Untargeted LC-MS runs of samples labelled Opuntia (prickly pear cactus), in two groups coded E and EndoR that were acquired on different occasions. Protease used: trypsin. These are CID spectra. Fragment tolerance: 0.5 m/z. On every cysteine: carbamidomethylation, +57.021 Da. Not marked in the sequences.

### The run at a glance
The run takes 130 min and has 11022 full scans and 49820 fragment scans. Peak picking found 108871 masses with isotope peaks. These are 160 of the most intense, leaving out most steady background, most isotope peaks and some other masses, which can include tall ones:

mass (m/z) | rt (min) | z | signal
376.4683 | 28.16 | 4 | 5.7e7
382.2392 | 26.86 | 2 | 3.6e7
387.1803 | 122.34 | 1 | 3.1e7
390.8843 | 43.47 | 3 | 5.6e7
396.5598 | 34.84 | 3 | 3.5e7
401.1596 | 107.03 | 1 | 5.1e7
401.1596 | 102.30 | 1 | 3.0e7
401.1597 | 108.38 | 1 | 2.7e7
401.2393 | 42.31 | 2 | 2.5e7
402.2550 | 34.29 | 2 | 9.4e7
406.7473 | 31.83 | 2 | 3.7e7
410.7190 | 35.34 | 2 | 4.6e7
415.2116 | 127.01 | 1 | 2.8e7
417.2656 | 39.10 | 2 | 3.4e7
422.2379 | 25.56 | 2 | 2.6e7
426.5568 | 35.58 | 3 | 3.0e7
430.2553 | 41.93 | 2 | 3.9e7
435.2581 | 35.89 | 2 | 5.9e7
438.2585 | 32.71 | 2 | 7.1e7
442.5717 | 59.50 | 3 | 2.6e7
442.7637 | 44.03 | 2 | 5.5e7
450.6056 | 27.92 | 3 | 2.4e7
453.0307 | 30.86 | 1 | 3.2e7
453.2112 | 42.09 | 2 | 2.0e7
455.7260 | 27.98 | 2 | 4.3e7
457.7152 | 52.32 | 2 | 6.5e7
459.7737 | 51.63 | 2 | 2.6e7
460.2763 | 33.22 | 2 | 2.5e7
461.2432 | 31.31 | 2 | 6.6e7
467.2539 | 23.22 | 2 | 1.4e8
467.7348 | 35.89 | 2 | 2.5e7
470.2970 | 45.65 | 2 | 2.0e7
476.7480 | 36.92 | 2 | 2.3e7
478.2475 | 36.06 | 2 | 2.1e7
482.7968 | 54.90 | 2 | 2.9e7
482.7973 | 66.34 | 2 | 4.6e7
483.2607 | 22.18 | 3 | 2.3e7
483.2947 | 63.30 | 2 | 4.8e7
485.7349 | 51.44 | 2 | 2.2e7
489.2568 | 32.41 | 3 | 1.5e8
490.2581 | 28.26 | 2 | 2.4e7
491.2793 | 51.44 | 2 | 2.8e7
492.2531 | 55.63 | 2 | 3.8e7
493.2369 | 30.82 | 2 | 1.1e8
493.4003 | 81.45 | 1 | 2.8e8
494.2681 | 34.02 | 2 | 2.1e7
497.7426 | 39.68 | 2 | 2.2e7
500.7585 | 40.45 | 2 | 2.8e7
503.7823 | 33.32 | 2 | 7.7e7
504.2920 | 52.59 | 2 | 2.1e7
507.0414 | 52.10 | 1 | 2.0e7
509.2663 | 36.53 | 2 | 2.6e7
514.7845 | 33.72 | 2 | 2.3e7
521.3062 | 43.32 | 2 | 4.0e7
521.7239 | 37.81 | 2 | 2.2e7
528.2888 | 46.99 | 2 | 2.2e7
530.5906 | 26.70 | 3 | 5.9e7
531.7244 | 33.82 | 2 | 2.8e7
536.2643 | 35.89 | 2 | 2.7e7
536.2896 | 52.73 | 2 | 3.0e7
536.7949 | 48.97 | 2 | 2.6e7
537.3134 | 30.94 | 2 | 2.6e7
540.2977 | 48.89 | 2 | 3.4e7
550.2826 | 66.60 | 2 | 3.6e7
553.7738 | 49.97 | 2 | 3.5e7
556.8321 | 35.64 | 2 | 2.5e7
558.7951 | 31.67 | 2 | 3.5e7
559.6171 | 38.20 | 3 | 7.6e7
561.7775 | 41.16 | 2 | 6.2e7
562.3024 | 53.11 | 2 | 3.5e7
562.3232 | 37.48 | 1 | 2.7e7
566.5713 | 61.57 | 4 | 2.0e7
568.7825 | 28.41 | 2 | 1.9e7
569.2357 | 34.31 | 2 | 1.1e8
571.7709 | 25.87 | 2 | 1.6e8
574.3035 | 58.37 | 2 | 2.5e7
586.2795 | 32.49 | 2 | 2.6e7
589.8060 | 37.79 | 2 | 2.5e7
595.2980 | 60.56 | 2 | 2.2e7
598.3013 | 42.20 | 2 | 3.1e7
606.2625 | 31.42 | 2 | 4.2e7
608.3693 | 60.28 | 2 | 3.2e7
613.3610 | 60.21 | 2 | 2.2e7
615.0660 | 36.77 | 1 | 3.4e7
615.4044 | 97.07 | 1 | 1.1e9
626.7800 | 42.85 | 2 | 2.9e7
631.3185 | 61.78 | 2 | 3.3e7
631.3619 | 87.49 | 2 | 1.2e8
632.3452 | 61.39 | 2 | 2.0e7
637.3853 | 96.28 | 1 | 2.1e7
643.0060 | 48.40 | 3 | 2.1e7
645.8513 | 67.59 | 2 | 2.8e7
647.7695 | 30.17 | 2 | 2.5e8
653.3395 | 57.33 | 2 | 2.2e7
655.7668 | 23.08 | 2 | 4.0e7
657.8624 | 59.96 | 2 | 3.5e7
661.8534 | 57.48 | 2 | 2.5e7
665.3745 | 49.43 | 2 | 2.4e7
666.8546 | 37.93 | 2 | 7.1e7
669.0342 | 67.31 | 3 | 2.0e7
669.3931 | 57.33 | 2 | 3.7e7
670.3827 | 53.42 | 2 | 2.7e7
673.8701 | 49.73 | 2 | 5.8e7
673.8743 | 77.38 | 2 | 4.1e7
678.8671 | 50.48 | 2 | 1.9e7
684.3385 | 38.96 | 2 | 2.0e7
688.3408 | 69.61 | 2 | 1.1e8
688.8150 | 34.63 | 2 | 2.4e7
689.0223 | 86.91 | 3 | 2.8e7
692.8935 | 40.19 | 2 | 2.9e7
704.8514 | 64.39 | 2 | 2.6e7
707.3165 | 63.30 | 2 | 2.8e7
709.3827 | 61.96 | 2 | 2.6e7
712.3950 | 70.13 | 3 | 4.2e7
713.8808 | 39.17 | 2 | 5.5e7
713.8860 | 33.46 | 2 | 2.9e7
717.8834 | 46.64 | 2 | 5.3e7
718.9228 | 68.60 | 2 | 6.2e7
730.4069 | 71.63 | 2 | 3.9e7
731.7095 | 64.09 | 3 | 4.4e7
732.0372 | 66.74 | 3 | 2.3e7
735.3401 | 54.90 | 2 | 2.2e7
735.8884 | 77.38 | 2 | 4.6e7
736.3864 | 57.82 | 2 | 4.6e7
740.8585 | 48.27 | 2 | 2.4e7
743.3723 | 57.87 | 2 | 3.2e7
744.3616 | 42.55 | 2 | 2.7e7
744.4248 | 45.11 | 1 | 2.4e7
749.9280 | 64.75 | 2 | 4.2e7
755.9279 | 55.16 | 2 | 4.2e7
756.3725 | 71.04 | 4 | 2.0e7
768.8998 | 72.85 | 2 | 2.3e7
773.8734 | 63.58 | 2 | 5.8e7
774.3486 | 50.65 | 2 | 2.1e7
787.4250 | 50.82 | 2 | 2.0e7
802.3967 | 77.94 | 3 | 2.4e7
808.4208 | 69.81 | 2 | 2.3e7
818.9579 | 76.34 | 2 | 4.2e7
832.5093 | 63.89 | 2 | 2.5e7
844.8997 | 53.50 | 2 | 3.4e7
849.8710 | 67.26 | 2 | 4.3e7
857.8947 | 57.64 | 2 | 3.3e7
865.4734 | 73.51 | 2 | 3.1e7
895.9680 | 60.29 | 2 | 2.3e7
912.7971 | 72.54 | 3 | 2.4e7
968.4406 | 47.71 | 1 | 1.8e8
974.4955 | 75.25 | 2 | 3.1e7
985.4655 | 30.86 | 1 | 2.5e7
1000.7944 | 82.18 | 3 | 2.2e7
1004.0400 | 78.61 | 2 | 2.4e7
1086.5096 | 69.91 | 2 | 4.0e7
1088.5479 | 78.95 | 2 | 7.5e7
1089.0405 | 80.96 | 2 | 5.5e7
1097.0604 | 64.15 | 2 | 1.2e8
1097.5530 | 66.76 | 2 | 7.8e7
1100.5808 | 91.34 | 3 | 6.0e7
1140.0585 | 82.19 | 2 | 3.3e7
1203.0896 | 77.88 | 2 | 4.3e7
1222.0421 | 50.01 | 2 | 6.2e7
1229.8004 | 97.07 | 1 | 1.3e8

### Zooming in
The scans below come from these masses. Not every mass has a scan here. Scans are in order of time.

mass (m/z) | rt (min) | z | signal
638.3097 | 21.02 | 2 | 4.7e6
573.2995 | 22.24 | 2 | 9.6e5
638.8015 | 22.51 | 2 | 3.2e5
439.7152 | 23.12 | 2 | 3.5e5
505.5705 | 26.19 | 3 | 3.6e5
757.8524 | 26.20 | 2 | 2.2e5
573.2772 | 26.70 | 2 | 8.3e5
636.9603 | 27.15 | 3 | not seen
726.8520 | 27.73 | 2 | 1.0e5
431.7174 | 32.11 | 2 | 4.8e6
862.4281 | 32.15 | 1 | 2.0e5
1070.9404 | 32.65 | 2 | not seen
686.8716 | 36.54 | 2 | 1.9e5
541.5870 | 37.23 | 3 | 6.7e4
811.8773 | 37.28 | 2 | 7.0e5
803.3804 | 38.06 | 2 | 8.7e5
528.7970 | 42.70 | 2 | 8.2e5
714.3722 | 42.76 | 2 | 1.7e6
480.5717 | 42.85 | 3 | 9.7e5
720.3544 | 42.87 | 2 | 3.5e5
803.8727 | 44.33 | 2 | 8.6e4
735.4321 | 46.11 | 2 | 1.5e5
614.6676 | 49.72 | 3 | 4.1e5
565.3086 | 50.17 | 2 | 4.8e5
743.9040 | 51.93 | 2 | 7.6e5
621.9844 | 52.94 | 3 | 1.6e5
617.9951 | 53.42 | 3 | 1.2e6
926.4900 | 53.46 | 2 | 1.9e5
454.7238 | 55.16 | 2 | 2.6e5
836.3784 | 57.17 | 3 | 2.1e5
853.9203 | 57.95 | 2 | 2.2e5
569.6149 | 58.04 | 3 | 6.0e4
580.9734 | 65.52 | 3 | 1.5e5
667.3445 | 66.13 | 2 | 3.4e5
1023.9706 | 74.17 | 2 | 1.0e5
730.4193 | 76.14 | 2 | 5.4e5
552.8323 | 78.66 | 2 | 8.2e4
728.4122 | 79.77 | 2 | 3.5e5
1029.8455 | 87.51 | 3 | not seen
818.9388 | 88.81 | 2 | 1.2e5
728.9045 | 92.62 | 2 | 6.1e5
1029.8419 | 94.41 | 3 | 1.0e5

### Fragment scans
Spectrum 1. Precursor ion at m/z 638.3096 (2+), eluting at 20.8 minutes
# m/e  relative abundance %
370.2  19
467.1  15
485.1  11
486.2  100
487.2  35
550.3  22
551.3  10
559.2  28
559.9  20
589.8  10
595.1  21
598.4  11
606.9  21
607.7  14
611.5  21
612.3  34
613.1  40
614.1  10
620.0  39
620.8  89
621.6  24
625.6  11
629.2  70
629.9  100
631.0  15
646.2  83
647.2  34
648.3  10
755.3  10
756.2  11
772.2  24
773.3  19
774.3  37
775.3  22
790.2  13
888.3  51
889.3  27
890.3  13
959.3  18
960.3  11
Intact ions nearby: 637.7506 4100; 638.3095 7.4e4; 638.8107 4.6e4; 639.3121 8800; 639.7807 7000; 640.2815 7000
Interpreted peaks: 486.2 = y4, 646.2 = y5 +C, 774.3 = y6 +Q, 888.3 = y7 +N, 959.3 = y8 +A, 559.2 = y10++ +GT, 790.2 = b8, 485.1 = b6-NH3, 772.2 = b8-H2O, 629.2 = precursor-H2O++, 487.2 = y4 iso1, 647.2 = y5 iso1, 775.3 = y6 iso1, 889.3 = y7 iso1, 960.3 = y8 iso1
Best match: GTGTANQCPTIR
Conf.: 0.99

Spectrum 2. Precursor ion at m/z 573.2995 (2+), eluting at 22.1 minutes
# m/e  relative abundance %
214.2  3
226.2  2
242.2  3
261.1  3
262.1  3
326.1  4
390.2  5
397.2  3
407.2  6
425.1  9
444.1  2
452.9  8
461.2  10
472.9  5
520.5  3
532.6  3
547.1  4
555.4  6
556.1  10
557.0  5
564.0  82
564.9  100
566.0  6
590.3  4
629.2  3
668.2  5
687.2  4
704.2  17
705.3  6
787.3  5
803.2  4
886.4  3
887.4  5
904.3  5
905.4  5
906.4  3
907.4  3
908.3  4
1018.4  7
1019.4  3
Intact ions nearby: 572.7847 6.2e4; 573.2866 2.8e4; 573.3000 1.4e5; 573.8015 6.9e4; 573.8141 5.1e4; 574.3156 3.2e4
Interpreted peaks: 262.1 = y2 +SR, 390.2 = y3 +Q, 461.2 = y4 +A, 590.3 = y5 +E, 704.2 = y6 +N, 242.2 = b2 +QI, 556.1 = b5 +TVN, 687.2 = y6-NH3, 886.4 = y8-H2O, 887.4 = y8-NH3, 326.1 = b3-NH3, 425.1 = b4-NH3, 668.2 = b6-NH3, 214.2 = a2, 564.0 = precursor-H2O++, 705.3 = y6 iso1
Best match: QITVNEAQSR
Conf.: 0.99

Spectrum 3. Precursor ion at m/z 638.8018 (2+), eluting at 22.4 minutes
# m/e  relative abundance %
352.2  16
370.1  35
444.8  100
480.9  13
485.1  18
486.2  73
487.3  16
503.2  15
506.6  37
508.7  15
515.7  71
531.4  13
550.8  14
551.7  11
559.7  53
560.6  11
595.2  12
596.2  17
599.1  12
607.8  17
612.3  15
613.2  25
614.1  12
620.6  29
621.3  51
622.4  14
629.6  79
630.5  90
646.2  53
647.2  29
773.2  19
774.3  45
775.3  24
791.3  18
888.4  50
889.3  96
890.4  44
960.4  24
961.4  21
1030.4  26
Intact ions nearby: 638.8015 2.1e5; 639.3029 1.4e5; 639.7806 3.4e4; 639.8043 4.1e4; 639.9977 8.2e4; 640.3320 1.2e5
Compared with scan 1, the neutral mass is about 0.98 Da heavier. The peaks in common include scan 1's y4, y5 and y6.
Interpreted peaks: 486.2 = y4, 646.2 = y5 +C, 774.3 = y6 +Q, 889.3 = y7 +N(deam), 960.4 = y8 +A, 480.9 = y8++, 531.4 = y9++ +T, 559.7 = y10++ +G, 503.2 = b6, 791.3 = b8 +QC, 888.4 = b9 +P, 550.8 = y10-H2O++, 370.1 = b5-H2O, 485.1 = b6-H2O, 613.2 = b7-H2O, 773.2 = b8-H2O, 629.6 = precursor-H2O++, 487.3 = y4 iso1, 614.1 = b7-H2O iso1, 647.2 = y5 iso1, 775.3 = y6 iso1, 890.4 = y7 iso1
Best match: GTGTAN(deam)QCPTIR
Conf.: 0.85
Other possibilities: GTGTANQ(deam)CPTIR (confidence 0.15)
Same sequence; the site is what is uncertain.

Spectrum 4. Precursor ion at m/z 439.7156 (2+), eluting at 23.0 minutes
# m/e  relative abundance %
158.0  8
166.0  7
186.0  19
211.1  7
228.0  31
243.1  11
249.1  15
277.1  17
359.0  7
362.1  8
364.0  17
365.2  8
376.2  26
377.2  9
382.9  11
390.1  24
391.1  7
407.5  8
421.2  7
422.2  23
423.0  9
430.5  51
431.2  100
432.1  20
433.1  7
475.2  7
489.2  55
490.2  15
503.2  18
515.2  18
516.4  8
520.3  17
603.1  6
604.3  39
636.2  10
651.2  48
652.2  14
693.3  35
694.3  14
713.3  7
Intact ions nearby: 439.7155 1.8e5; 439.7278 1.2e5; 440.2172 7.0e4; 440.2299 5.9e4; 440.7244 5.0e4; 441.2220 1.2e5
Interpreted peaks: 166.0 = y1 +M(ox), 364.0 = y3 +PT, 520.3 = y4 +R, 651.2 = y5 +M, 228.0 = b2 +LN, 359.0 = b3 +M, 515.2 = b4 +R, 713.3 = b6 +PT, 503.2 = y4-NH3, 211.1 = b2-NH3, 249.1 = y2-H2O or b4-H2O++, 430.5 = precursor-H2O++, 516.4 = b4 iso1, 652.2 = y5 iso1
Best match: LNMRPTM(ox)
Conf.: 0.98

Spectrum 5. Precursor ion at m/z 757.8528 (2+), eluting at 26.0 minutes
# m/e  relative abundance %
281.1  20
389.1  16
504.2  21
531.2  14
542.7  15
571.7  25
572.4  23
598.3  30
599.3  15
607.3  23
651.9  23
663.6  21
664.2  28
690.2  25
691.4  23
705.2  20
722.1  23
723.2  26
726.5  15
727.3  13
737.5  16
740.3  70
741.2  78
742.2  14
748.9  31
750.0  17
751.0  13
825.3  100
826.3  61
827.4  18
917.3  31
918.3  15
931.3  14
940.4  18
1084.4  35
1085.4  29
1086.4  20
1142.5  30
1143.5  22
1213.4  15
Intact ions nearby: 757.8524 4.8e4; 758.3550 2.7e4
Interpreted peaks: 389.1 = y3 +IEK, 504.2 = y4 +D, 825.3 = y7 +PSH, 940.4 = y8 +D, 1084.4 = y10 +GS, 542.7 = y10++, 1213.4 = y11 +E, 607.3 = y11++, 690.2 = b7, 598.3 = y11-H2O++, 748.9 = precursor-H2O++, 826.3 = y7 iso1, 1085.4 = y10 iso1
Best match: STLEGSDPSHDIEK
Conf.: 0.99

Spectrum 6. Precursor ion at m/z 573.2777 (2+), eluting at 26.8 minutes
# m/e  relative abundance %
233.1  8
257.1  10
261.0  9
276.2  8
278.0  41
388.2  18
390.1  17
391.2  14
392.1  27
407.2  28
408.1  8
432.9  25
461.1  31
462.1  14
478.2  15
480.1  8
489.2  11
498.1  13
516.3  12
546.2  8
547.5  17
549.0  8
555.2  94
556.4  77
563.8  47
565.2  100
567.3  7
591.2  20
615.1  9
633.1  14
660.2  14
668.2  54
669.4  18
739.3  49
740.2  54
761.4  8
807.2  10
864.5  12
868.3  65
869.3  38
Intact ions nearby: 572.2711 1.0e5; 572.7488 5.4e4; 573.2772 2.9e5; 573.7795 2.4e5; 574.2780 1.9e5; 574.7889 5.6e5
Interpreted peaks: 392.1 = y4, 555.2 = y5 +Y, 668.2 = y6 +I, 739.3 = y7 +A, 868.3 = y8 +E, 278.0 = b2 +YN, 407.2 = b3 +E, 478.2 = b4 +A, 591.2 = b5 +I, 261.0 = b2-NH3, 390.1 = b3-NH3, 461.1 = b4-NH3, 565.2 = precursor-NH3++, 408.1 = b3 iso1, 669.4 = y6 iso1, 869.3 = y8 iso1
Best match: YNEAIYSSAK
Conf.: 0.99

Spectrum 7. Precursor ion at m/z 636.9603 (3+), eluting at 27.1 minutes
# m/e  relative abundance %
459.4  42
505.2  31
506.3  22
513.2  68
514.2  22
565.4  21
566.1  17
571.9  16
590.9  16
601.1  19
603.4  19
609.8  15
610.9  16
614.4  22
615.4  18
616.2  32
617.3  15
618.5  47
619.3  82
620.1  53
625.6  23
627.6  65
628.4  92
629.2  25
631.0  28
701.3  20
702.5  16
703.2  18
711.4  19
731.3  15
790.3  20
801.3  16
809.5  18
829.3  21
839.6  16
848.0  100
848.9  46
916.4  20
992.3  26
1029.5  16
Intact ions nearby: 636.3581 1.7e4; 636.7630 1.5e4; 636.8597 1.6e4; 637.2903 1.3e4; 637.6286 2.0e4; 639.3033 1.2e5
Interpreted peaks: 505.2 = y4, 459.4 = y7++ +FHQ, 711.4 = y11++, 790.3 = y13++ +SA, 848.0 = y14++ +D, 603.4 = y15+++ +L, 992.3 = b9, 631.0 = precursor-H2O+++
Best match: TLDSAHHDDFHQPNFK
Conf.: 0.90

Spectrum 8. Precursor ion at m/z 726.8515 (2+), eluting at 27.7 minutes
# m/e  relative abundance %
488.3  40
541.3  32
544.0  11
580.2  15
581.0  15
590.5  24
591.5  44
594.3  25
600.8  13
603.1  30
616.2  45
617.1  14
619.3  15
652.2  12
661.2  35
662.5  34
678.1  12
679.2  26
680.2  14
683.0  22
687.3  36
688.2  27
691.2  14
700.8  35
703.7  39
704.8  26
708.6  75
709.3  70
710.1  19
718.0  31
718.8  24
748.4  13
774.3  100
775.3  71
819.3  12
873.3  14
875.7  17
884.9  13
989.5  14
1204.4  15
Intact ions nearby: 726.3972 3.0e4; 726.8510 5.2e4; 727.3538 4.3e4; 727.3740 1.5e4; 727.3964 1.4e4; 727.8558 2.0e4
Interpreted peaks: 488.3 = y4, 616.2 = y5 +Q, 687.3 = y6 +A, 774.3 = y7 +S, 873.3 = y8 +V, 1204.4 = y11 +SED, 580.2 = b5, 679.2 = b6 +V, 661.2 = b6-H2O, 819.3 = b8-H2O, 718.0 = precursor-H2O++, 617.1 = y5 iso1, 680.2 = b6 iso1
Best match: FTSEDVSAQNQVK
Conf.: 0.99

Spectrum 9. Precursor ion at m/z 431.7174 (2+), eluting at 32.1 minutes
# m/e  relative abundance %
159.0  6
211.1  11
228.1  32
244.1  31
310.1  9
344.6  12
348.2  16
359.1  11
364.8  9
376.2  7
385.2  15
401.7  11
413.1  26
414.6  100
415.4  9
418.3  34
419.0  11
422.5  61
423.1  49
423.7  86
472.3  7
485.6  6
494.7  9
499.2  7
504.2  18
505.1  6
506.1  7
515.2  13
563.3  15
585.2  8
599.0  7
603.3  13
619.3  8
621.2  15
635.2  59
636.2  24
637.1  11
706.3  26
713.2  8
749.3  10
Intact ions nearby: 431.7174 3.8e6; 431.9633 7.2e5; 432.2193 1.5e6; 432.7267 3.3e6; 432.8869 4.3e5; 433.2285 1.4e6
Compared with scan 4, this peptide measures about 16.00 Da lighter. Shared peaks include that scan's b2, b3, b4 and b6. Shifted by that mass: that scan's y3 to 348.2, y4 to 504.2, y5 to 635.2.
Interpreted peaks: 348.2 = y3 +PTM, 504.2 = y4 +R, 635.2 = y5 +M, 749.3 = y6 +N, 228.1 = b2 +LN, 359.1 = b3 +M, 515.2 = b4 +R, 713.2 = b6 +PT, 211.1 = b2-NH3, 422.5 = precursor-H2O++, 505.1 = y4 iso1, 636.2 = y5 iso1
Best match: LNMRPTM
Conf.: 0.98

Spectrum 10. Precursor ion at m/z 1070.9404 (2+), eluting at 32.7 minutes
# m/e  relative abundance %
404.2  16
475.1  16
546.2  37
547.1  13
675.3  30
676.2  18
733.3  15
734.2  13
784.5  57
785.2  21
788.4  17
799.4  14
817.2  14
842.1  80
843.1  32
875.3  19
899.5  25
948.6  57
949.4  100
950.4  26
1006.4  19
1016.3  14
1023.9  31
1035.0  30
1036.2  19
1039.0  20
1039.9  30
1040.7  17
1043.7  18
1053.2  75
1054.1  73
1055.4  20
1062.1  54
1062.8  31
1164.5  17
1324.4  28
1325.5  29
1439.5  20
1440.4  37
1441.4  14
Interpreted peaks: 404.2 = y3 +TQR, 475.1 = y4 +A, 546.2 = y5 +A, 675.3 = y6 +E, 788.4 = y7 +I, 1164.5 = y10 +SEC, 1324.4 = y11 +C, 1439.5 = y12 +D, 784.5 = y13++ +K, 842.1 = y14++ +D, 899.5 = y15++ +D, 1006.4 = y17++ +DV, 817.2 = b7, 799.4 = b7-H2O, 1062.1 = precursor-H2O++, 547.1 = y5 iso1
Best match: EDVDDKDCSECIEAATQR
Conf.: 0.99

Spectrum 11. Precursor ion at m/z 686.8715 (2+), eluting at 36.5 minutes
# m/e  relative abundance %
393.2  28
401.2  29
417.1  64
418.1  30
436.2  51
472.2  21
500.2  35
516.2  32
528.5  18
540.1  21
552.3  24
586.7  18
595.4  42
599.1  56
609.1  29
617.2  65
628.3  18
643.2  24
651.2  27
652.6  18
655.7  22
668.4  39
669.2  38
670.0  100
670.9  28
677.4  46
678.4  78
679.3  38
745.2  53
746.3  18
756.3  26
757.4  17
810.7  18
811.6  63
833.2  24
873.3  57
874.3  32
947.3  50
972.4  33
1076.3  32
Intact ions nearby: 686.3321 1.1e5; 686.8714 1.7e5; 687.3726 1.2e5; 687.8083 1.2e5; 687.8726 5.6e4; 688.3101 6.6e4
Interpreted peaks: 417.1 = y3 +NQR, 516.2 = y4 +V, 617.2 = y5 +T, 745.2 = y6 +Q, 873.3 = y7 +Q, 972.4 = y8 +V, 552.3 = y9++ +M, 401.2 = b4, 500.2 = b5 +V, 628.3 = b6 +Q, 756.3 = b7 +Q, 472.2 = a5, 677.4 = precursor-H2O++, 746.3 = y6 iso1, 874.3 = y7 iso1
Best match: VGLMVQQTVNQR
Conf.: 0.99

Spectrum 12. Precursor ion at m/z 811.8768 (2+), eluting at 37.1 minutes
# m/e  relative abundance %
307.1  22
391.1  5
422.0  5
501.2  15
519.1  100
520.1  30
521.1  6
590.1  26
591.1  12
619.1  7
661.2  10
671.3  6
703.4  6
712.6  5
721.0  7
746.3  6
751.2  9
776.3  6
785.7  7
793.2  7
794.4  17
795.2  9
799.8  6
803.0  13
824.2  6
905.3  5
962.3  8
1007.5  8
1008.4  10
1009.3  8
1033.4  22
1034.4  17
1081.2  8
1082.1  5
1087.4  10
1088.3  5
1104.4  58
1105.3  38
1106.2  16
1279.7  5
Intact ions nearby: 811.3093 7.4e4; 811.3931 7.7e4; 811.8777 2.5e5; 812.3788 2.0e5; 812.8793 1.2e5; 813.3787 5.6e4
Interpreted peaks: 307.1 = y2 +CK, 422.0 = y3 +N(deam), 519.1 = y4 +P, 590.1 = y5 +A, 661.2 = y6 +A, 824.2 = y7 +Y, 1081.2 = y9 +EQ, 776.3 = y14++, 671.3 = b7, 962.3 = b9 +QY, 1033.4 = b10 +A, 1104.4 = b11 +A, 501.2 = y4-H2O, 1087.4 = b11-NH3, 803.0 = precursor-H2O++, 520.1 = y4 iso1, 591.1 = y5 iso1, 1034.4 = b10 iso1, 1082.1 = y9 iso1, 1088.3 = b11-NH3 iso1, 1105.3 = b11 iso1
Best match: AQASALEQYAAPN(deam)CK
Conf.: 0.90

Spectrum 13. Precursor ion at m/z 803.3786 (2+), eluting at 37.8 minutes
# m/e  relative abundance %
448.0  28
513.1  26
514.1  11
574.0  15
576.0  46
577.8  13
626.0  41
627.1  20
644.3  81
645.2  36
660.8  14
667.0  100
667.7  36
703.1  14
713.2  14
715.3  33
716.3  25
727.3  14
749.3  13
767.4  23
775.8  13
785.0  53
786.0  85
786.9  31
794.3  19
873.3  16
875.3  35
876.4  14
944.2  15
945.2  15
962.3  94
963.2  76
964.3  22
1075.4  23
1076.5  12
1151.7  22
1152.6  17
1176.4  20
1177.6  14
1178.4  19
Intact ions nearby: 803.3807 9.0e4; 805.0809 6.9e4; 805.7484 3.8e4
Interpreted peaks: 448.0 = y4, 715.3 = y7 +APV, 875.3 = y8 +C, 962.3 = y9 +S, 1075.4 = y10 +I, 1176.4 = y11 +T, 513.1 = b5-H2O, 713.2 = b7-H2O, 873.3 = b8-H2O, 644.3 = y6 or b6, 794.3 = precursor-H2O++, 876.4 = y8 iso1, 1076.5 = y10 iso1, 1177.6 = y11 iso1
Best match: NSDITISCAPVGESR
Conf.: 0.99

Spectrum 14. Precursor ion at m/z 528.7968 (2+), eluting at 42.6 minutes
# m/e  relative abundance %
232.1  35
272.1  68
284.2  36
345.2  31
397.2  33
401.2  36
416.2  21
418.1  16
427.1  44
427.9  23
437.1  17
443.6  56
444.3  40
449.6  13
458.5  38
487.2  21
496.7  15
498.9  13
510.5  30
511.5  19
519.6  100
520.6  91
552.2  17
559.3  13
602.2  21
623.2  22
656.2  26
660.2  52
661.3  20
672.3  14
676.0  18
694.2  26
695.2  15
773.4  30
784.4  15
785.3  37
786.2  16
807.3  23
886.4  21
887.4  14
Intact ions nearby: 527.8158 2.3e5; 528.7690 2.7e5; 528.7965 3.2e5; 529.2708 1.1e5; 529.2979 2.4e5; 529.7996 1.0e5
Interpreted peaks: 272.1 = y2 +PR, 401.2 = y3 +E, 660.2 = y5 +QM, 773.4 = y6 +L, 886.4 = y7 +L, 443.6 = y7++, 284.2 = b3 +AVL, 397.2 = b4 +L, 656.2 = b6 +QM, 785.3 = b7 +E, 519.6 = precursor-H2O++, 661.3 = y5 iso1, 786.2 = b7 iso1, 887.4 = y7 iso1
Best match: AVLLQMEPR
Conf.: 0.98

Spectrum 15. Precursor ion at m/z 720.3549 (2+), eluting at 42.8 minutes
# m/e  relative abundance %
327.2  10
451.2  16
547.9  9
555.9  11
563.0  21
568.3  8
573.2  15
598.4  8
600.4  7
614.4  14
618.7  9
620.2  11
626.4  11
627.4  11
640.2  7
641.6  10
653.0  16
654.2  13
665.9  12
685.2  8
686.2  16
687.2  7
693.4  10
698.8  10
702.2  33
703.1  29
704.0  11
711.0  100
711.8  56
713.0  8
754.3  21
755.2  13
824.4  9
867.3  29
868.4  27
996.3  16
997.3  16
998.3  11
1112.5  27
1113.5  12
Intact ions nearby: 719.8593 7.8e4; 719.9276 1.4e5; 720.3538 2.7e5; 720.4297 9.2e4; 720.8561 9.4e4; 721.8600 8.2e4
Interpreted peaks: 451.2 = y3 +FER, 653.0 = y5 +SD, 754.3 = y6 +T, 867.3 = y7 +L, 996.3 = y8 +E, 563.0 = y9++ +K, 620.2 = y10++ +D, 573.2 = b5, 686.2 = b6 +L, 711.0 = precursor-H2O++, 687.2 = b6 iso1, 755.2 = y6 iso1
Best match: SLDKELTSDFER
Conf.: 0.99

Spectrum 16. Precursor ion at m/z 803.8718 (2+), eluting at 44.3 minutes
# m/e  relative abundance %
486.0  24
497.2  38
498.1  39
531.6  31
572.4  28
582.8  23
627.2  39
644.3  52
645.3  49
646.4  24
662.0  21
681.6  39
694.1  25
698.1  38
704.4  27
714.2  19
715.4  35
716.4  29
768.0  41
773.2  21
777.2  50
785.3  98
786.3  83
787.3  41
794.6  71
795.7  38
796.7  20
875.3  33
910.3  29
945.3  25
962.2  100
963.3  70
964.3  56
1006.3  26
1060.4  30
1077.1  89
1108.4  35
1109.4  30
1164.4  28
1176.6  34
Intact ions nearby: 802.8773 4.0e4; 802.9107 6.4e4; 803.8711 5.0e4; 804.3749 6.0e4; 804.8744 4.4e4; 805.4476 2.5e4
Relative to scan 13, the neutral mass is about 0.99 Da heavier. Recurring here: scan 13's y7, y8, y9 and y11.
Interpreted peaks: 644.3 = y6, 715.4 = y7 +A, 875.3 = y8 +C, 962.2 = y9 +S, 1176.6 = y11 +TI, 1060.4 = b10, 714.2 = b7-H2O, 945.3 = b9-H2O or y9-NH3, 794.6 = precursor-H2O++
Best match: N(deam)SDITISCAPVGESR
Conf.: 0.85

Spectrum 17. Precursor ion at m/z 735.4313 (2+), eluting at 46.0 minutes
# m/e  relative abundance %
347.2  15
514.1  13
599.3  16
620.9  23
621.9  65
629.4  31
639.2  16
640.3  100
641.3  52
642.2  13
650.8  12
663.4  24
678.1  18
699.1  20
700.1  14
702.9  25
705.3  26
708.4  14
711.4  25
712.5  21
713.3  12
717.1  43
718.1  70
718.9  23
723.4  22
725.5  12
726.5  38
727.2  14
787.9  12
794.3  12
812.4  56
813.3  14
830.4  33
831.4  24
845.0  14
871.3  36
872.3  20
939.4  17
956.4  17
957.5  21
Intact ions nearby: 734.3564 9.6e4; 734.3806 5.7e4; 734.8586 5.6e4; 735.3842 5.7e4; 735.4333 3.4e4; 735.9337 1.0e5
Interpreted peaks: 347.2 = y3 +TVK, 640.3 = y6 +PPV, 711.4 = y7 +A, 812.4 = y8 +T, 956.4 = y10 +GS, 514.1 = b5, 830.4 = b9, 794.3 = y8-H2O, 726.5 = precursor-H2O++, 641.3 = y6 iso1, 813.3 = y8 iso1
Best match: VTTVLGSTAPPVTVK
Conf.: 0.90

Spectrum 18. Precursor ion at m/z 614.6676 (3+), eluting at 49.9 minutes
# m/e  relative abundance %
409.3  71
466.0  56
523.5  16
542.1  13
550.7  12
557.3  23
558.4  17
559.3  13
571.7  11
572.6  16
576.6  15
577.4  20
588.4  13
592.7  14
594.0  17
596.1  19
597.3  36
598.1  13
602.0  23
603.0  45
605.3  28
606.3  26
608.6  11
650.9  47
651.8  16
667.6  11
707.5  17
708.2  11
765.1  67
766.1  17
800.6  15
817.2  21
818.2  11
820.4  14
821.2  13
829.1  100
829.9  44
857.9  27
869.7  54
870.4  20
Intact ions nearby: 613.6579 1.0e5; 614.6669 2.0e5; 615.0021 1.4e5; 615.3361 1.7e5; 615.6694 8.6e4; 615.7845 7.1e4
Interpreted peaks: 409.3 = y7++, 466.0 = y8++ +L, 523.5 = y9++ +D, 650.9 = y12++ +ALA, 707.5 = y13++ +I, 765.1 = y14++ +D, 829.1 = y15++ +Q, 605.3 = y5-H2O
Best match: NAQDIALADLPPTHPIR
Conf.: 0.98

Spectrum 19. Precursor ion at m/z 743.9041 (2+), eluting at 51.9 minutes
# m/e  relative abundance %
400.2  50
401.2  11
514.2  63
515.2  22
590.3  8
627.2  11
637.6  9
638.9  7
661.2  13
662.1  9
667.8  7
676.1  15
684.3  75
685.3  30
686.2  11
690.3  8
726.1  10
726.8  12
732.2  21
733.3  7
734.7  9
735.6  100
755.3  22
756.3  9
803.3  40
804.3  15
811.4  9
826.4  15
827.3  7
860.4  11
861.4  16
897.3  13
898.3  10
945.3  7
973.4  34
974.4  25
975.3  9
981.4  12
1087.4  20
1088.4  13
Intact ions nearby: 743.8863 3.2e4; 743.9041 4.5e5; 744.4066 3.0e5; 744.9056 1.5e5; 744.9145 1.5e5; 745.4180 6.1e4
Interpreted peaks: 400.2 = y3 +PQR, 514.2 = y4 +N, 627.2 = y5 +I, 684.3 = y6 +G, 755.3 = y7 +A, 826.4 = y8 +A, 897.3 = y9 +A, 590.3 = b5, 661.2 = b6 +A, 732.2 = b7 +A, 803.3 = b8 +A, 860.4 = b9 +G, 973.4 = b10 +I, 1087.4 = b11 +N, 734.7 = precursor-H2O++, 401.2 = y3 iso1, 515.2 = y4 iso1, 685.3 = y6 iso1, 733.3 = b7 iso1, 756.3 = y7 iso1, 804.3 = b8 iso1, 827.3 = y8 iso1, 974.4 = b10 iso1, 1088.4 = b11 iso1
Best match: LDVYVAAAGINPQR
Conf.: 0.99

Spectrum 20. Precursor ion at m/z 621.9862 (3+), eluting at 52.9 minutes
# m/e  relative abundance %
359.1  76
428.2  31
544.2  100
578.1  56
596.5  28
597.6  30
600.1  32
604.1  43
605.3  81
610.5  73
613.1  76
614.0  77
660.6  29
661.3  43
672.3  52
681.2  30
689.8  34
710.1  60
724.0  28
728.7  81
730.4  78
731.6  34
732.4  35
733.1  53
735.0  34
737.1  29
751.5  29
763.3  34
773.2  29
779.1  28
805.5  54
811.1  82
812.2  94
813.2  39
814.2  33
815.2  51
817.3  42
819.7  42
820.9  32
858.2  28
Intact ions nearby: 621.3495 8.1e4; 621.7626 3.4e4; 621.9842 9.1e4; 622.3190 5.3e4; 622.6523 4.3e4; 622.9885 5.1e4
Interpreted peaks: 359.1 = y3 +PSR, 544.2 = y5 +GQ, 672.3 = y6 +Q, 858.2 = y7 +W, 763.3 = y12++, 812.2 = y13++ +P, 730.4 = b6, 661.3 = b10++, 731.6 = b6 iso1
Best match: LKPEVYEFWQGQPSR
Conf.: 0.99

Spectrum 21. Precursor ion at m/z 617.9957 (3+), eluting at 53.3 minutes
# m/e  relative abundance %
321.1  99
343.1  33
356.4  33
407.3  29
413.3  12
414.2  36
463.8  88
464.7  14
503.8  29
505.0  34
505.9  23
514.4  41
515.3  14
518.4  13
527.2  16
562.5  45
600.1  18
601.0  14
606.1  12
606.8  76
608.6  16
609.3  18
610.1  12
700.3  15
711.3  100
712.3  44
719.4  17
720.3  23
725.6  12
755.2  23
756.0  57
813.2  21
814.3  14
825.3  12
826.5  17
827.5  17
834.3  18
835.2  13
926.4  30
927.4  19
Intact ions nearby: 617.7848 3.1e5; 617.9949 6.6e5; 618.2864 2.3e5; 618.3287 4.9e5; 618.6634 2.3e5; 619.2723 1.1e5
Interpreted peaks: 343.1 = y3 +PAR, 414.2 = y4 +A, 527.2 = y5 +L, 711.3 = y7 +PS, 356.4 = y7++, 825.3 = y8 +N, 413.3 = y8++, 700.3 = b6, 813.2 = b7 +I, 407.3 = b7++, 514.4 = b9++ +IT, 720.3 = b13++, 755.2 = b14++ +A, 463.8 = y9++ or b8++, 926.4 = y9 or b8, 712.3 = y7 iso1, 814.3 = b7 iso1
Best match: HGDYINIITNPSLAPAR
Conf.: 0.99

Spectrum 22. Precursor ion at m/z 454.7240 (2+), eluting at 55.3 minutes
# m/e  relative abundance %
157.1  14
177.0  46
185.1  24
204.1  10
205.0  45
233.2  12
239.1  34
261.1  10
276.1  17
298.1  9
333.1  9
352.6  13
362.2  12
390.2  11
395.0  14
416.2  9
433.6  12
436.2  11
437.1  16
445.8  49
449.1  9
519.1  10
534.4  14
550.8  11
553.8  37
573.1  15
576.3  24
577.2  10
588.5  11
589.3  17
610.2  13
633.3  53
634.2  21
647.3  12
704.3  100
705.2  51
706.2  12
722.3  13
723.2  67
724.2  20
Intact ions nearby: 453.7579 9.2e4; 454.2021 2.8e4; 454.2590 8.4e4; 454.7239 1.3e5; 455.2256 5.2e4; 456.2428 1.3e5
Interpreted peaks: 204.1 = y2 +GK, 390.2 = y3 +W, 576.3 = y4 +W, 633.3 = y5 +G, 704.3 = y6 +A, 352.6 = y6++, 205.0 = b2 +GF, 276.1 = b3 +A, 333.1 = b4 +G, 519.1 = b5 +W, 177.0 = a2, 445.8 = precursor-H2O++, 577.2 = y4 iso1, 634.2 = y5 iso1
Best match: GFAGWWGK
Conf.: 0.99

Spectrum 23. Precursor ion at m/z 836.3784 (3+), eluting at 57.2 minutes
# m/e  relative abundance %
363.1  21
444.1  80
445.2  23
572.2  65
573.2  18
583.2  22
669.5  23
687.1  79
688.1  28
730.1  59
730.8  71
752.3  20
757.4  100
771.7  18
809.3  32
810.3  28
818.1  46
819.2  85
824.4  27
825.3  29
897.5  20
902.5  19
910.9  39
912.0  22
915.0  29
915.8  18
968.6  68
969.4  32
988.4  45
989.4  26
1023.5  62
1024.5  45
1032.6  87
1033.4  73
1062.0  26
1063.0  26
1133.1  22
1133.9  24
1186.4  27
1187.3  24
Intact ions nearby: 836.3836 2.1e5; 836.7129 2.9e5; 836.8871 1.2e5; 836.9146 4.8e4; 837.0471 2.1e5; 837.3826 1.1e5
Interpreted peaks: 444.1 = y4, 572.2 = y6 +GA, 687.1 = y7 +D, 771.7 = y15++, 915.0 = y18++ +GQT, 988.4 = y19++ +F, 1062.0 = y20++ +F, 1133.1 = y22++ +AA, 818.1 = b16++, 910.9 = b17++ +W, 968.6 = b18++ +D, 1032.6 = b20++ +GA, 1023.5 = b20-H2O++, 752.3 = b14-NH3++ or b14-H2O++, 445.2 = y4 iso1, 573.2 = y6 iso1, 688.1 = y7 iso1
Best match: EIAAFFGQTSHETTGGWDGAPDGR
Conf.: 0.90

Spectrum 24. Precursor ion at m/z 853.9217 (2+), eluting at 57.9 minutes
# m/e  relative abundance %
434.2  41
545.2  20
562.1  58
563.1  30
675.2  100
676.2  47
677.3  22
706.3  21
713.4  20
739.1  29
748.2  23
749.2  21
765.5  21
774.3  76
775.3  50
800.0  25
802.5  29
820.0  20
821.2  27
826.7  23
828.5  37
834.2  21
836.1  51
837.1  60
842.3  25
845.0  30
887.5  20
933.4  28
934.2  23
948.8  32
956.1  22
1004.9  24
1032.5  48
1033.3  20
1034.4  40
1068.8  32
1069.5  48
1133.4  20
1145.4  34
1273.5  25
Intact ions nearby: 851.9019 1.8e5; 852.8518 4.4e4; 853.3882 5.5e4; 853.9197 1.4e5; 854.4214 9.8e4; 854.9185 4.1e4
Interpreted peaks: 434.2 = y4, 562.1 = y5 +Q, 675.2 = y6 +I, 774.3 = y7 +V, 887.5 = y8 +L, 1133.4 = y10 +DM, 739.1 = y13++ +VED, 820.0 = b7, 933.4 = b8 +L, 1032.5 = b9 +V, 1145.4 = b10 +I, 1273.5 = b11 +Q, 545.2 = y5-NH3, 845.0 = precursor-H2O++, 676.2 = y6 iso1, 1033.3 = b9 iso1
Best match: VMVEDDMLVIQGETK
Conf.: 0.99

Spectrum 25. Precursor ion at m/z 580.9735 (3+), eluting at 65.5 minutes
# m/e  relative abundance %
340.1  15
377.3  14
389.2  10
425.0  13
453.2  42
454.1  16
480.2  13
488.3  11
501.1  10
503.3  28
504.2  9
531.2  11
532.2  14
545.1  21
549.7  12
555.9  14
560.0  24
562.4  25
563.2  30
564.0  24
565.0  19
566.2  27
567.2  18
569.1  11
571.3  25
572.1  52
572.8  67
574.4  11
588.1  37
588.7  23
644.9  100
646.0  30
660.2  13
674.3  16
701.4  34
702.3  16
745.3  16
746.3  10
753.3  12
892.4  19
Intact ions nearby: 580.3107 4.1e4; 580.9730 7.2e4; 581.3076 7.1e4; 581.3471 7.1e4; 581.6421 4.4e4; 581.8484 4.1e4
Interpreted peaks: 480.2 = y4, 753.3 = y6 +WS, 377.3 = y6++, 560.0 = y9++ +HLD, 588.7 = y10++ +G, 644.9 = y11++ +L, 701.4 = y12++ +L, 501.1 = y13+++ +V, 340.1 = b3 +(pyro)-QEV, 453.2 = b4 +L, 566.2 = b5 +L, 454.1 = b4 iso1
Best match: (pyro)-QEVLLGHLDWSPVHK
Conf.: 0.99

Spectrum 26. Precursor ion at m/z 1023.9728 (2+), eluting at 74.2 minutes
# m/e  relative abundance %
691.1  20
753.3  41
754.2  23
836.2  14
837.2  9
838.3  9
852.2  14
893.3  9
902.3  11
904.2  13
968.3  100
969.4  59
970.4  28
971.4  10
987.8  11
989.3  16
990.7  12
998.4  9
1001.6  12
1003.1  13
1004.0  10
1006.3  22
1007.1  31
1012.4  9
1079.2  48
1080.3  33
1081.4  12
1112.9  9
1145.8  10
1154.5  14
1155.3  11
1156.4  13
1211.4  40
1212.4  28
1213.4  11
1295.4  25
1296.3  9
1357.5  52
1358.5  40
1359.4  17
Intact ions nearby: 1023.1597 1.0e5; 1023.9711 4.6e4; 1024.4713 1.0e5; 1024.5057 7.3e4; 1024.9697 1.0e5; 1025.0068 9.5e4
Interpreted peaks: 968.3 = y9, 1154.5 = y10 +W, 1211.4 = y11 +G, 836.2 = b7, 893.3 = b8 +G, 1079.2 = b9 +W, 837.2 = b7 iso1, 969.4 = y9 iso1, 1080.3 = b9 iso1, 1155.3 = y10 iso1, 1212.4 = y11 iso1
Best match: MLAEEMMGWPNLEAEAPK
Conf.: 0.55

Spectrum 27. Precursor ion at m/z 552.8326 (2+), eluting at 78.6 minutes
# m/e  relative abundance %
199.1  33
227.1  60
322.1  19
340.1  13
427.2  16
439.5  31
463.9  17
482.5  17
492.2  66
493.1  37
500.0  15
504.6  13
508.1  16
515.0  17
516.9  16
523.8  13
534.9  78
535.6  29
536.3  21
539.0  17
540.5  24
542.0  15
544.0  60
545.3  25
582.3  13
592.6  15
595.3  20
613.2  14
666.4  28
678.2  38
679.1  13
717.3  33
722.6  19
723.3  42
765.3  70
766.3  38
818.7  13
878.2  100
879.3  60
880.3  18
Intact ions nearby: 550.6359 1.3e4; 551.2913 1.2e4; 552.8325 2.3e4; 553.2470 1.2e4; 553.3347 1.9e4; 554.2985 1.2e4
Interpreted peaks: 322.1 = y2 +FR, 492.2 = y4 +GI, 678.2 = y5 +W, 765.3 = y6 +S, 878.2 = y7 +L, 227.1 = b2 +LL, 340.1 = b3 +L, 427.2 = b4 +S, 613.2 = b5 +W, 595.3 = b5-H2O, 199.1 = a2, 544.0 = precursor-H2O++, 679.1 = y5 iso1, 766.3 = y6 iso1, 879.3 = y7 iso1
Best match: LLLSWGIFR
Conf.: 0.98

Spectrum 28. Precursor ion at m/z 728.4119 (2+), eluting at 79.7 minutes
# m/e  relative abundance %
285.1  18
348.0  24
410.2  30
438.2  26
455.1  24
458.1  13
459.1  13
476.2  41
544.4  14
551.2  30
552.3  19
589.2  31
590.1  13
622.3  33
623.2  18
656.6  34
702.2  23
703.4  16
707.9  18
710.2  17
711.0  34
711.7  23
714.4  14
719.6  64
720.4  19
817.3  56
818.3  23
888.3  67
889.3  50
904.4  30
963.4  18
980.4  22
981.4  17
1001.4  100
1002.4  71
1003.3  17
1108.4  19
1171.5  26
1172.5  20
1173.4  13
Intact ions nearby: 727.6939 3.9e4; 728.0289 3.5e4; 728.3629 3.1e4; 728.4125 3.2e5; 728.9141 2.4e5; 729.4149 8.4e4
Interpreted peaks: 348.0 = y3 +NSK, 476.2 = y4 +Q, 589.2 = y5 +L, 702.2 = y6 +I, 817.3 = y7 +D, 888.3 = y8 +A, 1001.4 = y9 +L, 1171.5 = y11 +GI, 285.1 = b3 +NGL, 455.1 = b5 +GI, 980.4 = b10, 1108.4 = b11 +Q, 458.1 = y4-H2O, 459.1 = y4-NH3, 438.2 = b5-NH3, 551.2 = b6-NH3, 963.4 = b10-NH3, 719.6 = precursor-H2O++, 590.1 = y5 iso1, 818.3 = y7 iso1, 981.4 = b10 iso1, 1002.4 = y9 iso1, 1172.5 = y11 iso1
Best match: NGLGILADILQNSK
Conf.: 0.99

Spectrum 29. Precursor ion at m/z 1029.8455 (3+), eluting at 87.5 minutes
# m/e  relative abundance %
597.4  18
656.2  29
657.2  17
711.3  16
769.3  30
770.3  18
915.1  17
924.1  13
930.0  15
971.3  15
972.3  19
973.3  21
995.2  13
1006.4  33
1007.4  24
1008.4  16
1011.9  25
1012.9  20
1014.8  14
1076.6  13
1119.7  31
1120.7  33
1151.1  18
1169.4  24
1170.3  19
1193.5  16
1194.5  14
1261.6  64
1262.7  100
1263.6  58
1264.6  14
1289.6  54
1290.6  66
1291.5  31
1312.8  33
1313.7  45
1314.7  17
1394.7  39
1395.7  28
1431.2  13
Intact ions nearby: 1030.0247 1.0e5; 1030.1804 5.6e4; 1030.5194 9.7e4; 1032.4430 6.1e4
Interpreted peaks: 1193.5 = y10, 597.4 = y10++, 1119.7 = y20++, 1169.4 = y21++ +V, 1312.8 = y24++ +TGE, 1394.7 = y25++ +Y, 930.0 = y25+++, 1194.5 = y10 iso1
Best match: NGGAYTGEVSAEM(ox)LVDLGIPWVIIGHSER picked at isotope +1
Conf.: 0.40
Other possibilities: N(deam)GGAYTGEVSAEM(ox)LVDLGIPWVIIGHSER (confidence 0.20)
Either deamidation, or the instrument picked a heavier isotope.

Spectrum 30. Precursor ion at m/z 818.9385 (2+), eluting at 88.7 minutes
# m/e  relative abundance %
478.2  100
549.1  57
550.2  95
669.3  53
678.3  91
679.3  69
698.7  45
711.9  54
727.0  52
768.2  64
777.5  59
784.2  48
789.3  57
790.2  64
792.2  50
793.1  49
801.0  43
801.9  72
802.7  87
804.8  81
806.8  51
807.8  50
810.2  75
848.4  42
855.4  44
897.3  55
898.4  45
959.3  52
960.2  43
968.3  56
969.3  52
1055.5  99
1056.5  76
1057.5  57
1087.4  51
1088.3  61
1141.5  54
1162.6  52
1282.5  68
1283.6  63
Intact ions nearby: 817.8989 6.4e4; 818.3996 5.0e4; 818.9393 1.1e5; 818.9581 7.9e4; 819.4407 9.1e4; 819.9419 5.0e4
Interpreted peaks: 550.2 = y4, 768.2 = y6 +FA, 897.3 = y7 +E, 968.3 = y8 +A, 1055.5 = y9 +S, 1282.5 = y12 +GGL, 727.0 = y14++ +GI, 669.3 = b8, 1087.4 = b12, 810.2 = precursor-H2O++, 1056.5 = y9 iso1, 1283.6 = y12 iso1
Best match: ALGIGGLSAEFADIFR
Conf.: 0.99

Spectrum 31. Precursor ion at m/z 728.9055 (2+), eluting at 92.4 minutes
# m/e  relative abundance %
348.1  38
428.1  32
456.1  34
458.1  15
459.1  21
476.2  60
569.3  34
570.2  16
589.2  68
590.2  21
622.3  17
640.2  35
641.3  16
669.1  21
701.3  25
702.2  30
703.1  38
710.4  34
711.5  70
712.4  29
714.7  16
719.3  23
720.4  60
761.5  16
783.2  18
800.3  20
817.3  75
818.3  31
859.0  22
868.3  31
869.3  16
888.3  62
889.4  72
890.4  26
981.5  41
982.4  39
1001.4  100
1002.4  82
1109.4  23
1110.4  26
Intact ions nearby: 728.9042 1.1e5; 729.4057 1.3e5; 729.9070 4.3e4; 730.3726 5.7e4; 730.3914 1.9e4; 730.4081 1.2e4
Compared with scan 28, this peptide measures about 0.99 Da heavier. Recurring here: scan 28's y3, y4, y5, y6, y7, y8 and y9.
Interpreted peaks: 348.1 = y3 +NSK, 476.2 = y4 +Q, 589.2 = y5 +L, 702.2 = y6 +I, 817.3 = y7 +D, 888.3 = y8 +A, 1001.4 = y9 +L, 456.1 = b5, 569.3 = b6 +L, 640.2 = b7 +A, 868.3 = b9 +DI, 981.5 = b10 +L, 1109.4 = b11 +Q, 458.1 = y4-H2O, 459.1 = y4-NH3, 800.3 = y7-NH3, 570.2 = b6 iso1, 590.2 = y5 iso1, 641.3 = b7 iso1, 818.3 = y7 iso1, 869.3 = b9 iso1
Best match: N(deam)GLGILADILQNSK
Conf.: 0.95

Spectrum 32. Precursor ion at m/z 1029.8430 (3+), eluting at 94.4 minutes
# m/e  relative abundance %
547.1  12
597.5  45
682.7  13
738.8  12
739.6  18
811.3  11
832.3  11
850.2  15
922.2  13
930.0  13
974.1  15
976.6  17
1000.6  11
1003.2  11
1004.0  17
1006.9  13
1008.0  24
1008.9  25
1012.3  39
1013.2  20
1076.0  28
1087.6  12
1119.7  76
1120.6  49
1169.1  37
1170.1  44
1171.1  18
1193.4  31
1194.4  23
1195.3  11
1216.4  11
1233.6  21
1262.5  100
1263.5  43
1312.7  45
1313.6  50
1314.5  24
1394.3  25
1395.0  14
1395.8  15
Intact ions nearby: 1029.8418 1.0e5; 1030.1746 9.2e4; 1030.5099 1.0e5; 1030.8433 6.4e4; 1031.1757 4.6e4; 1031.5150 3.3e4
Interpreted peaks: 811.3 = y7, 1193.4 = y10 +PWV, 597.5 = y10++, 738.8 = y13++ +LGI, 1076.0 = y19++, 1119.7 = y20++ +S, 1169.1 = y21++ +V, 1233.6 = y22++ +E, 1262.5 = y23++ +G, 1312.7 = y24++ +T, 1394.3 = y25++ +Y, 930.0 = y25+++, 850.2 = b9, 547.1 = b6-H2O, 832.3 = b9-H2O, 1194.4 = y10 iso1
Best match: N(deam)GGAYTGEVSAEM(ox)LVDLGIPWVIIGHSER
Conf.: 0.85

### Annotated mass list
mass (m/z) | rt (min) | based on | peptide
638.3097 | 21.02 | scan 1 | GTGTANQCPTIR
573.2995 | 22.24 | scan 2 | QITVNEAQSR
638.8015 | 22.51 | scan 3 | GTGTAN(deam)QCPTIR (site uncertain)
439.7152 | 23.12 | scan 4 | LNMRPTM(ox)
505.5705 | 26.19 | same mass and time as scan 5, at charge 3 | STLEGSDPSHDIEK
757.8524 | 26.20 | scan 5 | STLEGSDPSHDIEK
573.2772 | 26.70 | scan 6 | YNEAIYSSAK
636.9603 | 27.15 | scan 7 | TLDSAHHDDFHQPNFK
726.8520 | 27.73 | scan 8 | FTSEDVSAQNQVK
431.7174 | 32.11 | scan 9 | LNMRPTM
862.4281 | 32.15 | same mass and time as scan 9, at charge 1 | LNMRPTM
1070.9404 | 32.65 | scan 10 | EDVDDKDCSECIEAATQR
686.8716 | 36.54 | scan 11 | VGLMVQQTVNQR
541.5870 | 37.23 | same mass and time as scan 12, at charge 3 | AQASALEQYAAPN(deam)CK
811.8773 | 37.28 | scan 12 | AQASALEQYAAPN(deam)CK
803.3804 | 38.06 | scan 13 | NSDITISCAPVGESR
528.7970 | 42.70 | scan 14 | AVLLQMEPR
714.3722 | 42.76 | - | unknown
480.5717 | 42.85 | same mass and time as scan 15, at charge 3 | SLDKELTSDFER
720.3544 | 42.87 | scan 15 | SLDKELTSDFER
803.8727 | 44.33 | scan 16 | N(deam)SDITISCAPVGESR
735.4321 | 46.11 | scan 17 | VTTVLGSTAPPVTVK
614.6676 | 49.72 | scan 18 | NAQDIALADLPPTHPIR
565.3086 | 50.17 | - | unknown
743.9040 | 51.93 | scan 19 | LDVYVAAAGINPQR
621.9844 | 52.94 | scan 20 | LKPEVYEFWQGQPSR
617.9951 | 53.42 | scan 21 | HGDYINIITNPSLAPAR
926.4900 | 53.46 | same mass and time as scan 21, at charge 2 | HGDYINIITNPSLAPAR
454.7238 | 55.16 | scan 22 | GFAGWWGK
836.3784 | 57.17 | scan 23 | EIAAFFGQTSHETTGGWDGAPDGR
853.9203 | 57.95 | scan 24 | VMVEDDMLVIQGETK
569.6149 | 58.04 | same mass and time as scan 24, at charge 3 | VMVEDDMLVIQGETK
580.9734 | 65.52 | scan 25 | (pyro)-QEVLLGHLDWSPVHK
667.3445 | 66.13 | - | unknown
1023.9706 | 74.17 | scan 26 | MLAEEMMGWPNLEAEAPK (uncertain)
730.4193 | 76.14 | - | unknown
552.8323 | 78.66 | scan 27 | LLLSWGIFR
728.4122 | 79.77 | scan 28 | NGLGILADILQNSK
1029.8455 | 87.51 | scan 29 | NGGAYTGEVSAEM(ox)LVDLGIPWVIIGHSER picked at isotope +1 (only a guess)
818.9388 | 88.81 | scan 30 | ALGIGGLSAEFADIFR
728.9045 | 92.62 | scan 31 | N(deam)GLGILADILQNSK
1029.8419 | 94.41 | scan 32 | N(deam)GGAYTGEVSAEM(ox)LVDLGIPWVIIGHSER